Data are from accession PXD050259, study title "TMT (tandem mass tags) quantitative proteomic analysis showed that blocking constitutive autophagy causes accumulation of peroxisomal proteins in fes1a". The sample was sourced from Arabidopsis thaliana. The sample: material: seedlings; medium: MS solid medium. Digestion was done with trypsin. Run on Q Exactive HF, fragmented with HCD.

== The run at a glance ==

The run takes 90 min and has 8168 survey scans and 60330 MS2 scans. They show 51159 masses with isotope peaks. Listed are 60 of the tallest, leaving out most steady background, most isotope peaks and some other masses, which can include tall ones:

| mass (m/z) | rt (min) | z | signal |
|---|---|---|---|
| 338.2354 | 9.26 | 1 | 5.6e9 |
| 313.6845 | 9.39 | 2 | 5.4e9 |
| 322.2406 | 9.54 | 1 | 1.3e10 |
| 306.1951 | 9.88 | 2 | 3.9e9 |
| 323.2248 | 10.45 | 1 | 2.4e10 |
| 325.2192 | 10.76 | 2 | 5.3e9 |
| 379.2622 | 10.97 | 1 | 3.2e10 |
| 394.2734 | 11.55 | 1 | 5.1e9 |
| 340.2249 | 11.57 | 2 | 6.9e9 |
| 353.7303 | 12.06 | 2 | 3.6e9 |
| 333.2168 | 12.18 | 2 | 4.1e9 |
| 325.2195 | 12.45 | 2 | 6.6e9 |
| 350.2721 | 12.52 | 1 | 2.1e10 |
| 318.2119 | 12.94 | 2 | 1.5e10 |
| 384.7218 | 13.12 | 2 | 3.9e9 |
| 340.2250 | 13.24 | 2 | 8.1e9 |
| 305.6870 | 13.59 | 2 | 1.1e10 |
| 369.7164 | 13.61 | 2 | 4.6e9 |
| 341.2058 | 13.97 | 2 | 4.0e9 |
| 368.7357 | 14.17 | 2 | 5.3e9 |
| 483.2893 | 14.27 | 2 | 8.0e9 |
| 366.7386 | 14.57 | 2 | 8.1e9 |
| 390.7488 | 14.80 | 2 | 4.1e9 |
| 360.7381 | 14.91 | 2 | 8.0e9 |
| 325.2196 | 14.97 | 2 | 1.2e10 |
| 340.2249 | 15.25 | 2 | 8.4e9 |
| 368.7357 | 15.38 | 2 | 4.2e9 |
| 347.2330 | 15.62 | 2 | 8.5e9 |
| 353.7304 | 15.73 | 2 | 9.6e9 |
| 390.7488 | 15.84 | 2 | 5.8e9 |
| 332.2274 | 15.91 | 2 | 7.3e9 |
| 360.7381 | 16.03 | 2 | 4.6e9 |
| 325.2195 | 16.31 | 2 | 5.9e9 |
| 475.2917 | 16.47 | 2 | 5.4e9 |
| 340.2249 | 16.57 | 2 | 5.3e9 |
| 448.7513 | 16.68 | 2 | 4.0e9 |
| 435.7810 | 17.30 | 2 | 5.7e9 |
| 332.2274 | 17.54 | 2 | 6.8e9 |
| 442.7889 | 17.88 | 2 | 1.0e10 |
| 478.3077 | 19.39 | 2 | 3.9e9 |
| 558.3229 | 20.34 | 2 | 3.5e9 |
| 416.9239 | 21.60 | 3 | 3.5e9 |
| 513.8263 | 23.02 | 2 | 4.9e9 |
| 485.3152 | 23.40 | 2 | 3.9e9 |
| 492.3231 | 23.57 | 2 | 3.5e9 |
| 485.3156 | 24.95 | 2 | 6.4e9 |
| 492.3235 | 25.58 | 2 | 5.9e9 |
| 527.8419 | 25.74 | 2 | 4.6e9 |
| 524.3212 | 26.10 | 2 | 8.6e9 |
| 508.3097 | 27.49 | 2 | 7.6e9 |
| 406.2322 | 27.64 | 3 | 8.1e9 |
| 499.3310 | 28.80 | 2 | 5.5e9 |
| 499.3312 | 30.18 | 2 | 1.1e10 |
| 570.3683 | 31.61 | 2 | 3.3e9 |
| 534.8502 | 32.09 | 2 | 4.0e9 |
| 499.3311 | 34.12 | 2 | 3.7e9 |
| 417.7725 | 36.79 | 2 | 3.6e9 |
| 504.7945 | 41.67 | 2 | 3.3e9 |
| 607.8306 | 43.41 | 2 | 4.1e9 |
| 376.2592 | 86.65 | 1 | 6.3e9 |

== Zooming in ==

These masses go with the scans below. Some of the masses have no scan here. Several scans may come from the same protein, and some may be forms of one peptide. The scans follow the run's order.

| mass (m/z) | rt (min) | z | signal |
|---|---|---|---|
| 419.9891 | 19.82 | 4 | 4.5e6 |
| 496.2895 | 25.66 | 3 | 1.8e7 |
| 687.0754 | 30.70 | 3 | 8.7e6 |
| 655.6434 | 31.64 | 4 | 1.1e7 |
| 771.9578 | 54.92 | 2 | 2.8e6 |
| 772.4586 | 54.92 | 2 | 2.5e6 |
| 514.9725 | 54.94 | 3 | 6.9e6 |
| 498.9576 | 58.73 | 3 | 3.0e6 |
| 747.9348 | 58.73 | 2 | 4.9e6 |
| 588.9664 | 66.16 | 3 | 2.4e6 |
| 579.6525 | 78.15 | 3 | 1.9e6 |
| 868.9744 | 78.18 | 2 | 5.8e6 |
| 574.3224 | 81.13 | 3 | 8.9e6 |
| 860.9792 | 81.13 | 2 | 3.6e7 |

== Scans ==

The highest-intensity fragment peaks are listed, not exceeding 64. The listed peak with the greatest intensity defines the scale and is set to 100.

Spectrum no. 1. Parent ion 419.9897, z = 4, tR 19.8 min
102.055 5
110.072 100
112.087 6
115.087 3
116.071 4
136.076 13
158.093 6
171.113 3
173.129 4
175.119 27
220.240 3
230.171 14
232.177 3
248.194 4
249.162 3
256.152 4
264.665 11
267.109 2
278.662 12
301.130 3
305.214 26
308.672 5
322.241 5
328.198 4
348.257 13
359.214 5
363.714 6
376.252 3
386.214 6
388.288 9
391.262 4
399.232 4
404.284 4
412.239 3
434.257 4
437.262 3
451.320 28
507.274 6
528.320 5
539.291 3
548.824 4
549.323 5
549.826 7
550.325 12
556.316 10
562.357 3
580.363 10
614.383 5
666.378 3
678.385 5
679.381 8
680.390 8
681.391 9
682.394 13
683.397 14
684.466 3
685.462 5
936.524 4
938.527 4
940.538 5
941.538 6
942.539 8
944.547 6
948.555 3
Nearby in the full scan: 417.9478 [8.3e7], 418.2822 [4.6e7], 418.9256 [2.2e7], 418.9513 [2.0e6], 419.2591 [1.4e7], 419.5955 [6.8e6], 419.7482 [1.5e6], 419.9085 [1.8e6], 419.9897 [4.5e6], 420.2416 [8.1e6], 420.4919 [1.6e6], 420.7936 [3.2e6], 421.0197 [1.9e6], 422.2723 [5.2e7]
Marked peaks:
imm(E): 102.055
imm(H): 110.072
imm(Y): 136.076
b(2)^2: 278.662
cleaved tag: 305.214
b(3)^2: 328.198
y(3)^2: 359.214
b(4)^2: 363.714
a(1): 391.262
b(5)^2: 399.232
y(1): 451.320
a(2): 528.320
b(2)-17: 539.291
b(2): 556.316
y(2)-18: 562.357
y(2): 580.363
Proposed peptide: [TMTpro]-NHVAAYHEK[TMTpro]
Confidence: confident
Could also be: none

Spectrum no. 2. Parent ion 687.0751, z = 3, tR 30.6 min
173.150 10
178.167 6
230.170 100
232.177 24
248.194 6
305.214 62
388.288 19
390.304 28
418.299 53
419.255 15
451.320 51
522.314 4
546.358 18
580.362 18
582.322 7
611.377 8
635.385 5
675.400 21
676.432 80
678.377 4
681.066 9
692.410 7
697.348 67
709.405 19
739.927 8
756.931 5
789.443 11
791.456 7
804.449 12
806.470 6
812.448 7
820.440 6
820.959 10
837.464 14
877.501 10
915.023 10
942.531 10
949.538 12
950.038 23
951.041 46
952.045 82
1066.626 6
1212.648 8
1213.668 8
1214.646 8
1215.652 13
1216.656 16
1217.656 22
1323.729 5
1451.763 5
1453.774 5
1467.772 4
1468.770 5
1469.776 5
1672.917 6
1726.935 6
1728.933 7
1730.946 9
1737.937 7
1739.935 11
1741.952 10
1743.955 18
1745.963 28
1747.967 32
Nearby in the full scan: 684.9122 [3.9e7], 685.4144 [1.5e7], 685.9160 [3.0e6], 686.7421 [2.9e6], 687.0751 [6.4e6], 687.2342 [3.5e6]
Marked peaks:
cleaved tag: 305.214
a(1): 390.304
b(1): 418.299
y(1): 451.320
b(2): 546.358
y(2): 580.362
b(5)^2: 611.377
y(5)^2: 635.385
b(3): 675.400
parent-17^3: 681.066
y(6)^2: 692.410
y(3): 709.405
b(7)^2: 739.927
y(7)^2: 756.931
b(4): 789.443
b(8)^2: 804.449
y(8)-17^2: 812.448
y(4)-17: 820.440
y(8)^2: 820.959
y(4): 837.464
Proposed peptide: [TMTpro]-IQENK[TMTpro]QEEK[TMTpro] with an M+1 precursor
Confidence: confident
Could also be: none

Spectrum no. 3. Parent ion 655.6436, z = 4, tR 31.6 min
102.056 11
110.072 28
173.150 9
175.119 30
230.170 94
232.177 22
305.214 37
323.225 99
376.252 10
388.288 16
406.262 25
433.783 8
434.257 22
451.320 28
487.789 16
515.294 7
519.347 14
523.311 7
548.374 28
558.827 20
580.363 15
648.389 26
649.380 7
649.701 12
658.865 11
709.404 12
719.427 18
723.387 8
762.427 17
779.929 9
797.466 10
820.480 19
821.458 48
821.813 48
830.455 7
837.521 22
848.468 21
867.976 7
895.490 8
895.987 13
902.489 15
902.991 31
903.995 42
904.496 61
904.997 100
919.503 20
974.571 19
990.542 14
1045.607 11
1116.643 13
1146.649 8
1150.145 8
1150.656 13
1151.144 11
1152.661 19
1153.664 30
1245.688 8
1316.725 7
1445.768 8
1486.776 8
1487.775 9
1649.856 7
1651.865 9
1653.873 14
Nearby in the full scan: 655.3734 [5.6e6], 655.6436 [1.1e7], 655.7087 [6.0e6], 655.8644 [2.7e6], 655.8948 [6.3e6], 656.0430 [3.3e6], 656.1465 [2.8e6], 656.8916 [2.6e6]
Marked peaks:
imm(E): 102.056
cleaved tag: 305.214
a(1): 406.262
b(2)^2: 433.783
b(1): 434.257
y(1): 451.320
y(2): 580.363
y(3): 709.404
Proposed peptide: [TMTpro]-EK[TMTpro]IQENK[TMTpro]QEEK[TMTpro]
Confidence: probable
Could also be: none

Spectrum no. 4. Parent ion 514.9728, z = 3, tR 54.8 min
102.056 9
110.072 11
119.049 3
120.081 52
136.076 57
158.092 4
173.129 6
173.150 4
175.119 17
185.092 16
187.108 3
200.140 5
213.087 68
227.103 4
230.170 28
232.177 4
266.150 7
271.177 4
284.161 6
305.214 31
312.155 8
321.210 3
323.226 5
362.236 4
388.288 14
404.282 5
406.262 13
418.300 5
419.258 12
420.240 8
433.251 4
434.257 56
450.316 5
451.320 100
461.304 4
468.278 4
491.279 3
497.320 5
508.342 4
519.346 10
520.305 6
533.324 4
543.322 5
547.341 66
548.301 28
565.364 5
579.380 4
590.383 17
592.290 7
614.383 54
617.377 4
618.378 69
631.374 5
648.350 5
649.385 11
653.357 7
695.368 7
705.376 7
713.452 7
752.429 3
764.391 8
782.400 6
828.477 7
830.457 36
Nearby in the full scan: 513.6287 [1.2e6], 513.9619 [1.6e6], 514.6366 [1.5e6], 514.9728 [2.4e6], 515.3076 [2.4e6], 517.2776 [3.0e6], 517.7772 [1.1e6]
Marked peaks:
imm(E): 102.056
imm(Y): 136.076
internal PD-28: 185.092
internal PD: 213.087
cleaved tag: 305.214
internal PDV: 312.155
a(1): 406.262
b(1): 434.257
y(1): 451.320
a(2): 519.346
b(2): 547.341
a(3): 590.383
y(2): 614.383
b(3): 618.378
y(3): 713.452
y(4): 828.477
b(5): 830.457
Proposed peptide: [TMTpro]-ELAPDVYK[TMTpro]
Confidence: confident
Could also be: none

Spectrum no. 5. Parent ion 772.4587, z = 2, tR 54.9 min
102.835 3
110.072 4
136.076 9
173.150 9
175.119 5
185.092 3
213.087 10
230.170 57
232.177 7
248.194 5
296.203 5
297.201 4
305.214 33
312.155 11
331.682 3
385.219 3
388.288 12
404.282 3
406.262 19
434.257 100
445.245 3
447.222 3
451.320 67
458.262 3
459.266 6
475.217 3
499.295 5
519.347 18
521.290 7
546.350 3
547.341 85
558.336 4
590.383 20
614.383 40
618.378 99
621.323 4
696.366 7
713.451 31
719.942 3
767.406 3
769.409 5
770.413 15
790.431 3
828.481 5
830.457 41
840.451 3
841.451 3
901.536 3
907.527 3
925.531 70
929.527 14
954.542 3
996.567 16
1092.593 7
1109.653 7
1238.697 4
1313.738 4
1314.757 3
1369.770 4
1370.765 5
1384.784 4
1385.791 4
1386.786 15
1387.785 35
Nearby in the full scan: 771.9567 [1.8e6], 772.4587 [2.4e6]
Marked peaks:
imm(Y): 136.076
internal PD-28: 185.092
internal PD: 213.087
cleaved tag: 305.214
internal PDV: 312.155
a(1): 406.262
b(1): 434.257
y(1): 451.320
internal PDVY: 475.217
a(2): 519.347
b(2): 547.341
a(3): 590.383
y(2): 614.383
b(3): 618.378
y(3): 713.451
y(4): 828.481
b(5): 830.457
a(6): 901.536
y(5)-18: 907.527
y(5): 925.531
b(6): 929.527
y(6): 996.567
b(7): 1092.593
y(7): 1109.653
Proposed peptide: [TMTpro]-ELAPDVYK[TMTpro] with an M+1 precursor
Confidence: confident
Could also be: none

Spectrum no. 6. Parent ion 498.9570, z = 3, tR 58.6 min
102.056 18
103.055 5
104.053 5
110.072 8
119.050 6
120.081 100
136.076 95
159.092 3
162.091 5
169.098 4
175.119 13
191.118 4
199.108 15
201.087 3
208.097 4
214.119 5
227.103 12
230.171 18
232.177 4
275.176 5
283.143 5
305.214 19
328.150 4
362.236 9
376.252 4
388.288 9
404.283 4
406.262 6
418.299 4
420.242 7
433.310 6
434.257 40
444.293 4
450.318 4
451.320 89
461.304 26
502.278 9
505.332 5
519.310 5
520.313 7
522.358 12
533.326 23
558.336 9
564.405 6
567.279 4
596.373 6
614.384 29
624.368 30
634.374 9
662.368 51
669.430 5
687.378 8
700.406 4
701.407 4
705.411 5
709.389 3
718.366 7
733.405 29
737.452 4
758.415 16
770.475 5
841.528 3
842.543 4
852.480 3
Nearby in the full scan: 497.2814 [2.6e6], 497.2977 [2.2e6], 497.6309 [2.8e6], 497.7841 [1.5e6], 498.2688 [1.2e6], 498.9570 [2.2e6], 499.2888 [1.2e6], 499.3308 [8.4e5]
Marked peaks:
imm(E): 102.056
imm(Y): 136.076
y(1): 175.119
cleaved tag: 305.214
b(1): 362.236
a(2): 433.310
y(4): 444.293
b(2): 461.304
y(5): 558.336
a(3): 596.373
b(3): 624.368
y(6): 687.378
b(4): 737.452
y(7): 758.415
Proposed peptide: [TMTpro]-GVYIAENGLVR
Confidence: probable
Could also be: none

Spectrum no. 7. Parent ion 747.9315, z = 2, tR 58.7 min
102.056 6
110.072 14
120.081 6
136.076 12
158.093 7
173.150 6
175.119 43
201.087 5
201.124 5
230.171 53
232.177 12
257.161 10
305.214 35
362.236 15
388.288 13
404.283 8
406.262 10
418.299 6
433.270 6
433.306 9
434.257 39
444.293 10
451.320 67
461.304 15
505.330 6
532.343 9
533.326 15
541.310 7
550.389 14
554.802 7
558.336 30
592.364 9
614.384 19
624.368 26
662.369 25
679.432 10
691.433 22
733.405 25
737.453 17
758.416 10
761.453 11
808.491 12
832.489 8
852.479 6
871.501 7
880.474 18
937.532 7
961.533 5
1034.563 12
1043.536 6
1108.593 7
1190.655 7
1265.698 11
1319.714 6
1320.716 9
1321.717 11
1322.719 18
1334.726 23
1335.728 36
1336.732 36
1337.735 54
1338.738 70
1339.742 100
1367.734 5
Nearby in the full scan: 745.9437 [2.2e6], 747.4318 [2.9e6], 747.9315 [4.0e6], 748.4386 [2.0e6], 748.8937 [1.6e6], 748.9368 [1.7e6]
The same neutral mass as scan 6, in a different charge state and at about the same time. Recurring here: that scan's b(1), b(2), b(3), b(4), y(1), y(4), y(5) and y(7).
Marked peaks:
imm(E): 102.056
imm(Y): 136.076
y(1)-17: 158.093
y(1): 175.119
y(2)-17: 257.161
cleaved tag: 305.214
b(1): 362.236
a(2): 433.306
y(4): 444.293
b(2): 461.304
y(5)-17: 541.310
y(5): 558.336
b(3): 624.368
b(4): 737.453
y(7): 758.416
b(5): 808.491
y(8): 871.501
b(6): 937.532
y(9): 1034.563
b(8): 1108.593
Proposed peptide: [TMTpro]-GVYIAENGLVR
Confidence: confident
Could also be: none

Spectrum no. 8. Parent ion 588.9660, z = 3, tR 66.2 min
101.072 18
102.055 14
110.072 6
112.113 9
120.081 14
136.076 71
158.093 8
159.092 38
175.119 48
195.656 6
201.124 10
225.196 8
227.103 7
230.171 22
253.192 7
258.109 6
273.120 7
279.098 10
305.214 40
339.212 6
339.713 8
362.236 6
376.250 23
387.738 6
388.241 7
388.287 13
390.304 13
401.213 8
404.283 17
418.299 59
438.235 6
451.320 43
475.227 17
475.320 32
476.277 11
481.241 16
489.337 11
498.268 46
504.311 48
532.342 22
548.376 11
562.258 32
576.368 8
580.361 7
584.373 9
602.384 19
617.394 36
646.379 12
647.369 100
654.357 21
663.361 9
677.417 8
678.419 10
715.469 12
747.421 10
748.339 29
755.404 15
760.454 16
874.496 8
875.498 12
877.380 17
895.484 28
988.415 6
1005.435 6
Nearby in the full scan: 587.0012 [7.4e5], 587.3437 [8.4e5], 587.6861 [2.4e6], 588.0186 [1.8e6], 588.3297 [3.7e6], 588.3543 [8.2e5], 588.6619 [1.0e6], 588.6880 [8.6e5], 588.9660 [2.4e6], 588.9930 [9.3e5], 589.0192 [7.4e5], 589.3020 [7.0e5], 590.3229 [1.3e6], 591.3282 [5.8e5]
Marked peaks:
imm(Q): 101.072
imm(E): 102.055
y(1)-17: 158.093
imm(W): 159.092
y(1): 175.119
y(2)-17: 273.120
cleaved tag: 305.214
a(1): 390.304
b(1): 418.299
y(4): 475.227
b(2): 532.342
y(5): 562.258
b(3): 647.369
y(6): 748.339
b(4): 760.454
y(7): 877.380
y(8)-17: 988.415
y(8): 1005.435
Proposed peptide: [TMTpro]-LNDLQEWSGQDR
Confidence: confident
Could also be: none
Looks chimeric with: [TMTpro]-AQLYDLTGVPPER [z=3] - y(3) 401.213, y(4) 498.268, b(2) 504.311, b(3) 617.394, y(6) 654.357, y(7) 755.404, b(5) 895.484

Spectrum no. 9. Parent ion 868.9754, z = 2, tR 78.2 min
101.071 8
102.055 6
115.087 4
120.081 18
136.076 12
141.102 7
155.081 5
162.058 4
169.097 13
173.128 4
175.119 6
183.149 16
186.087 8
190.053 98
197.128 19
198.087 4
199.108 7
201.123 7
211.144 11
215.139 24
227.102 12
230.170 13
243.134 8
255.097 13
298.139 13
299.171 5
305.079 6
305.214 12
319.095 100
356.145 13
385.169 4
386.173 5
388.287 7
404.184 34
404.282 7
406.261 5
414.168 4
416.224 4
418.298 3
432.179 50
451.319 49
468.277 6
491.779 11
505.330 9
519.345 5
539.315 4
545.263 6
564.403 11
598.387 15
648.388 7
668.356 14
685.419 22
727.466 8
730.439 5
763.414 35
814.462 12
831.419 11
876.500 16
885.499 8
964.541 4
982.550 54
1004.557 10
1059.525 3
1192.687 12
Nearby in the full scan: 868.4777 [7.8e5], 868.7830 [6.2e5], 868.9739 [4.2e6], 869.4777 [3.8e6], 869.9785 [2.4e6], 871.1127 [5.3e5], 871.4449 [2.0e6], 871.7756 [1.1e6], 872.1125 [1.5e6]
Marked peaks:
imm(E): 102.055
imm(F): 120.081
internal PA-28: 141.102
a(1): 162.058
internal PA: 169.097
internal LP-28: 183.149
b(1): 190.053
internal LP: 211.144
internal EI-28: 215.139
internal EI: 243.134
b(2)-64: 255.097
internal PAE: 298.139
cleaved tag: 305.214
b(2): 319.095
internal PAES: 385.169
a(3): 404.184
b(3)-18: 414.168
b(3): 432.179
y(1): 451.319
y(6)^2: 491.779
y(7)-18^2: 539.315
b(4): 545.263
y(2): 598.387
y(3): 685.419
y(4): 814.462
y(5): 885.499
y(6)-18: 964.541
y(6): 982.550
y(8): 1192.687
Proposed peptide: [Acetyl]-M[Oxidation]EILPIPAESFK[TMTpro]
Confidence: confident
Could also be: none
Looks chimeric with: [TMTpro]-YAEYLDSFEPEEVYLK[TMTpro] [z=3] - y(2) 564.403, b(3) 668.356, y(3) 727.466, b(4) 831.419, b(6) 1059.525

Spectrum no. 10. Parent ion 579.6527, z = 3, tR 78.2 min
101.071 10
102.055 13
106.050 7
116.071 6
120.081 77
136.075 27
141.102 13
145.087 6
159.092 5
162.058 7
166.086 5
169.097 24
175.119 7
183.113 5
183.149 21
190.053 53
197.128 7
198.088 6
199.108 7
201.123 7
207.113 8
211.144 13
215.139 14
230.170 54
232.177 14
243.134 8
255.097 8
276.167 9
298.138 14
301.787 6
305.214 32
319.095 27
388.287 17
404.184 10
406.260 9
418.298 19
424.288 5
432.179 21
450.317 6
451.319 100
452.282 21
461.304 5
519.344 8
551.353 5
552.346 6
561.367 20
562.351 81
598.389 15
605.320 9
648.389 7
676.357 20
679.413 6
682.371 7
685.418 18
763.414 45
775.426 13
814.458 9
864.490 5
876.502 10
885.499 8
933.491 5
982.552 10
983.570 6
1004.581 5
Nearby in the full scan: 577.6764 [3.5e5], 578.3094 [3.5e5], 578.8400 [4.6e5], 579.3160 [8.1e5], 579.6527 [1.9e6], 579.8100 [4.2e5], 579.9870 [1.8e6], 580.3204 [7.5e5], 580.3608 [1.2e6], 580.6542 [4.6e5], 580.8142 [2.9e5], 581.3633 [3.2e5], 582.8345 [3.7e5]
The same neutral mass as scan 9, at another charge and at about the same time. Shared peaks include scan 9's b(2), b(3), y(1), y(2), y(3), y(4), y(5) and y(6).
Marked peaks:
imm(E): 102.055
imm(F): 120.081
a(1): 162.058
b(1): 190.053
b(2)-64: 255.097
internal PAE: 298.138
cleaved tag: 305.214
b(2): 319.095
a(3): 404.184
b(3): 432.179
y(1): 451.319
y(2): 598.389
y(3): 685.418
y(4): 814.458
y(5): 885.499
y(6): 982.552
Proposed peptide: [Acetyl]-M[Oxidation]EILPIPAESFK[TMTpro]
Confidence: confident
Could also be: none

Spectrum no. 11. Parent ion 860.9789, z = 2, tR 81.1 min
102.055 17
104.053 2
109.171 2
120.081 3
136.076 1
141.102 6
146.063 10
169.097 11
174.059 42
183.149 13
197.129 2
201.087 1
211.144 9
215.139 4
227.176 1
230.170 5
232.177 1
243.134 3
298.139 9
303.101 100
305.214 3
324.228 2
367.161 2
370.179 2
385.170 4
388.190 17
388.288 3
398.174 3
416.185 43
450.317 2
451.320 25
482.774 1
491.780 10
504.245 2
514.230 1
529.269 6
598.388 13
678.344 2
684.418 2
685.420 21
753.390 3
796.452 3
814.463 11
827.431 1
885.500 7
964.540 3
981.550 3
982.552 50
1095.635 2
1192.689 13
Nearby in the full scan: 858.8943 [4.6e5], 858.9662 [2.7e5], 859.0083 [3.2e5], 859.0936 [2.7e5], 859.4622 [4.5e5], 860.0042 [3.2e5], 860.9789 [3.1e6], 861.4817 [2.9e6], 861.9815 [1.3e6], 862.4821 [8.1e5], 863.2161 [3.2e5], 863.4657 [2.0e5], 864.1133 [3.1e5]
Relative to scan 9, this peptide measures about 15.99 Da lighter. Recurring here: that scan's y(1), y(2), y(3), y(4), y(5), y(6), y(6)^2 and y(8). Moved by the same mass: scan 9's b(1) to 174.059, b(2) to 303.101, b(3) to 416.185, b(4) to 529.269.
Marked peaks:
imm(E): 102.055
imm(M): 104.053
imm(F): 120.081
internal PA-28: 141.102
a(1): 146.063
internal PA: 169.097
b(1): 174.059
internal LP-28: 183.149
internal AE: 201.087
internal LP: 211.144
internal EI-28: 215.139
internal IL: 227.176
internal EI: 243.134
internal PAE: 298.139
b(2): 303.101
cleaved tag: 305.214
internal ILP: 324.228
internal PAES: 385.170
a(3): 388.190
b(3)-18: 398.174
b(3): 416.185
y(1): 451.320
y(6)-18^2: 482.774
y(6)^2: 491.780
b(4): 529.269
y(2): 598.388
y(3): 685.420
y(4)-18: 796.452
y(4): 814.463
y(5): 885.500
y(6)-18: 964.540
y(6): 982.552
y(7): 1095.635
y(8): 1192.689
Proposed peptide: [Acetyl]-MEILPIPAESFK[TMTpro]
Confidence: confident
Could also be: none

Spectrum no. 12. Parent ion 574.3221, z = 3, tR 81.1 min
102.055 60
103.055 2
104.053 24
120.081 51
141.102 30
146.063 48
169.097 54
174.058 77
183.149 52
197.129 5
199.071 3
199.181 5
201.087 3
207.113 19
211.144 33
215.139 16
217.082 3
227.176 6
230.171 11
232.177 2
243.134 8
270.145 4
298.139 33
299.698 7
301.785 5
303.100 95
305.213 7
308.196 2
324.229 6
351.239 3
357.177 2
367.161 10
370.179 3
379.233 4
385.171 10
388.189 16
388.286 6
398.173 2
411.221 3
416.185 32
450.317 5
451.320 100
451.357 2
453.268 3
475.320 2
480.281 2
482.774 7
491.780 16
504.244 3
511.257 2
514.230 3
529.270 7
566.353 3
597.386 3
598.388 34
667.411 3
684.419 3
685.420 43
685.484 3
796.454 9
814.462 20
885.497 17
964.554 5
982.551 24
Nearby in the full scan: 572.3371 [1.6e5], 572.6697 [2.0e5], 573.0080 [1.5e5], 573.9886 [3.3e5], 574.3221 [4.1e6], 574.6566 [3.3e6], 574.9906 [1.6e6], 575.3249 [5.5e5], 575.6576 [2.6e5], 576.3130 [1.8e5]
The same neutral mass as scan 11, in a different charge state and at about the same time. Shared peaks include that scan's b(4), y(1), y(2), y(3), y(4), y(5), y(6) and y(6)^2.
Marked peaks:
imm(E): 102.055
imm(M): 104.053
imm(F): 120.081
internal PA-28: 141.102
a(1): 146.063
internal PA: 169.097
b(1): 174.058
internal LP-28: 183.149
internal ES-18: 199.071
internal IL-28: 199.181
internal AE: 201.087
internal LP: 211.144
internal EI-28: 215.139
internal ES: 217.082
internal IL: 227.176
internal EI: 243.134
internal PAE: 298.139
y(2)^2: 299.698
b(2): 303.100
cleaved tag: 305.213
internal PIP: 308.196
internal ILP: 324.229
internal PIPA: 379.233
internal PAES: 385.171
a(3): 388.189
b(3)-18: 398.173
internal IPAE: 411.221
b(3): 416.185
y(1): 451.320
internal EILP: 453.268
y(6)-18^2: 482.774
y(6)^2: 491.780
b(4)-18: 511.257
b(4): 529.270
y(2): 598.388
y(3)-18: 667.411
y(3): 685.420
y(4)-18: 796.454
y(4): 814.462
y(5): 885.497
y(6): 982.551
Proposed peptide: [Acetyl]-MEILPIPAESFK[TMTpro]
Confidence: confident
Could also be: none

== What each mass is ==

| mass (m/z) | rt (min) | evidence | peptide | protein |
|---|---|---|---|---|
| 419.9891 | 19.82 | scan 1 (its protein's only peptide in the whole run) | [TMTpro]-NHVAAYHEK[TMTpro] | YY1 (rests on one peptide) |
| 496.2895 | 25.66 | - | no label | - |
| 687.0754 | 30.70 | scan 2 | [TMTpro]-IQENK[TMTpro]QEEK[TMTpro] with an M+1 precursor | TIC100 |
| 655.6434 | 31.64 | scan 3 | [TMTpro]-EK[TMTpro]IQENK[TMTpro]QEEK[TMTpro] | TIC100 |
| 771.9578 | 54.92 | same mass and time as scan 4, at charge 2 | [TMTpro]-ELAPDVYK[TMTpro] | HCF164 |
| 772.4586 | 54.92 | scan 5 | [TMTpro]-ELAPDVYK[TMTpro] with an M+1 precursor | HCF164 |
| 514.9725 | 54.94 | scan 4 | [TMTpro]-ELAPDVYK[TMTpro] | HCF164 |
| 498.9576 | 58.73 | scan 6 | [TMTpro]-GVYIAENGLVR | TIC100 |
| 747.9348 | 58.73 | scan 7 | [TMTpro]-GVYIAENGLVR | TIC100 |
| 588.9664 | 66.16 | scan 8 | [TMTpro]-LNDLQEWSGQDR | PROC1 |
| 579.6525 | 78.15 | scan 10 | [Acetyl]-M[Oxidation]EILPIPAESFK[TMTpro] | PROC1 |
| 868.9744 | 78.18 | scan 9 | [Acetyl]-M[Oxidation]EILPIPAESFK[TMTpro] | PROC1 |
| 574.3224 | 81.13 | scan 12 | [Acetyl]-MEILPIPAESFK[TMTpro] | PROC1 |
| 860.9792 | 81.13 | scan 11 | [Acetyl]-MEILPIPAESFK[TMTpro] | PROC1 |

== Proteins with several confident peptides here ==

- Scans 2, 3, 6 and 7: 3 peptides of Protein TIC 100 (TIC100, Q8LPR8). These scans cover residues 232-242 and 670-680 of its 871 residues.
- Scans 8, 9, 10, 11 and 12: 2 peptides of Pyrroline-5-carboxylate reductase (PROC1, P54904). These scans cover residues 1-12 and 110-121 of its 276 residues.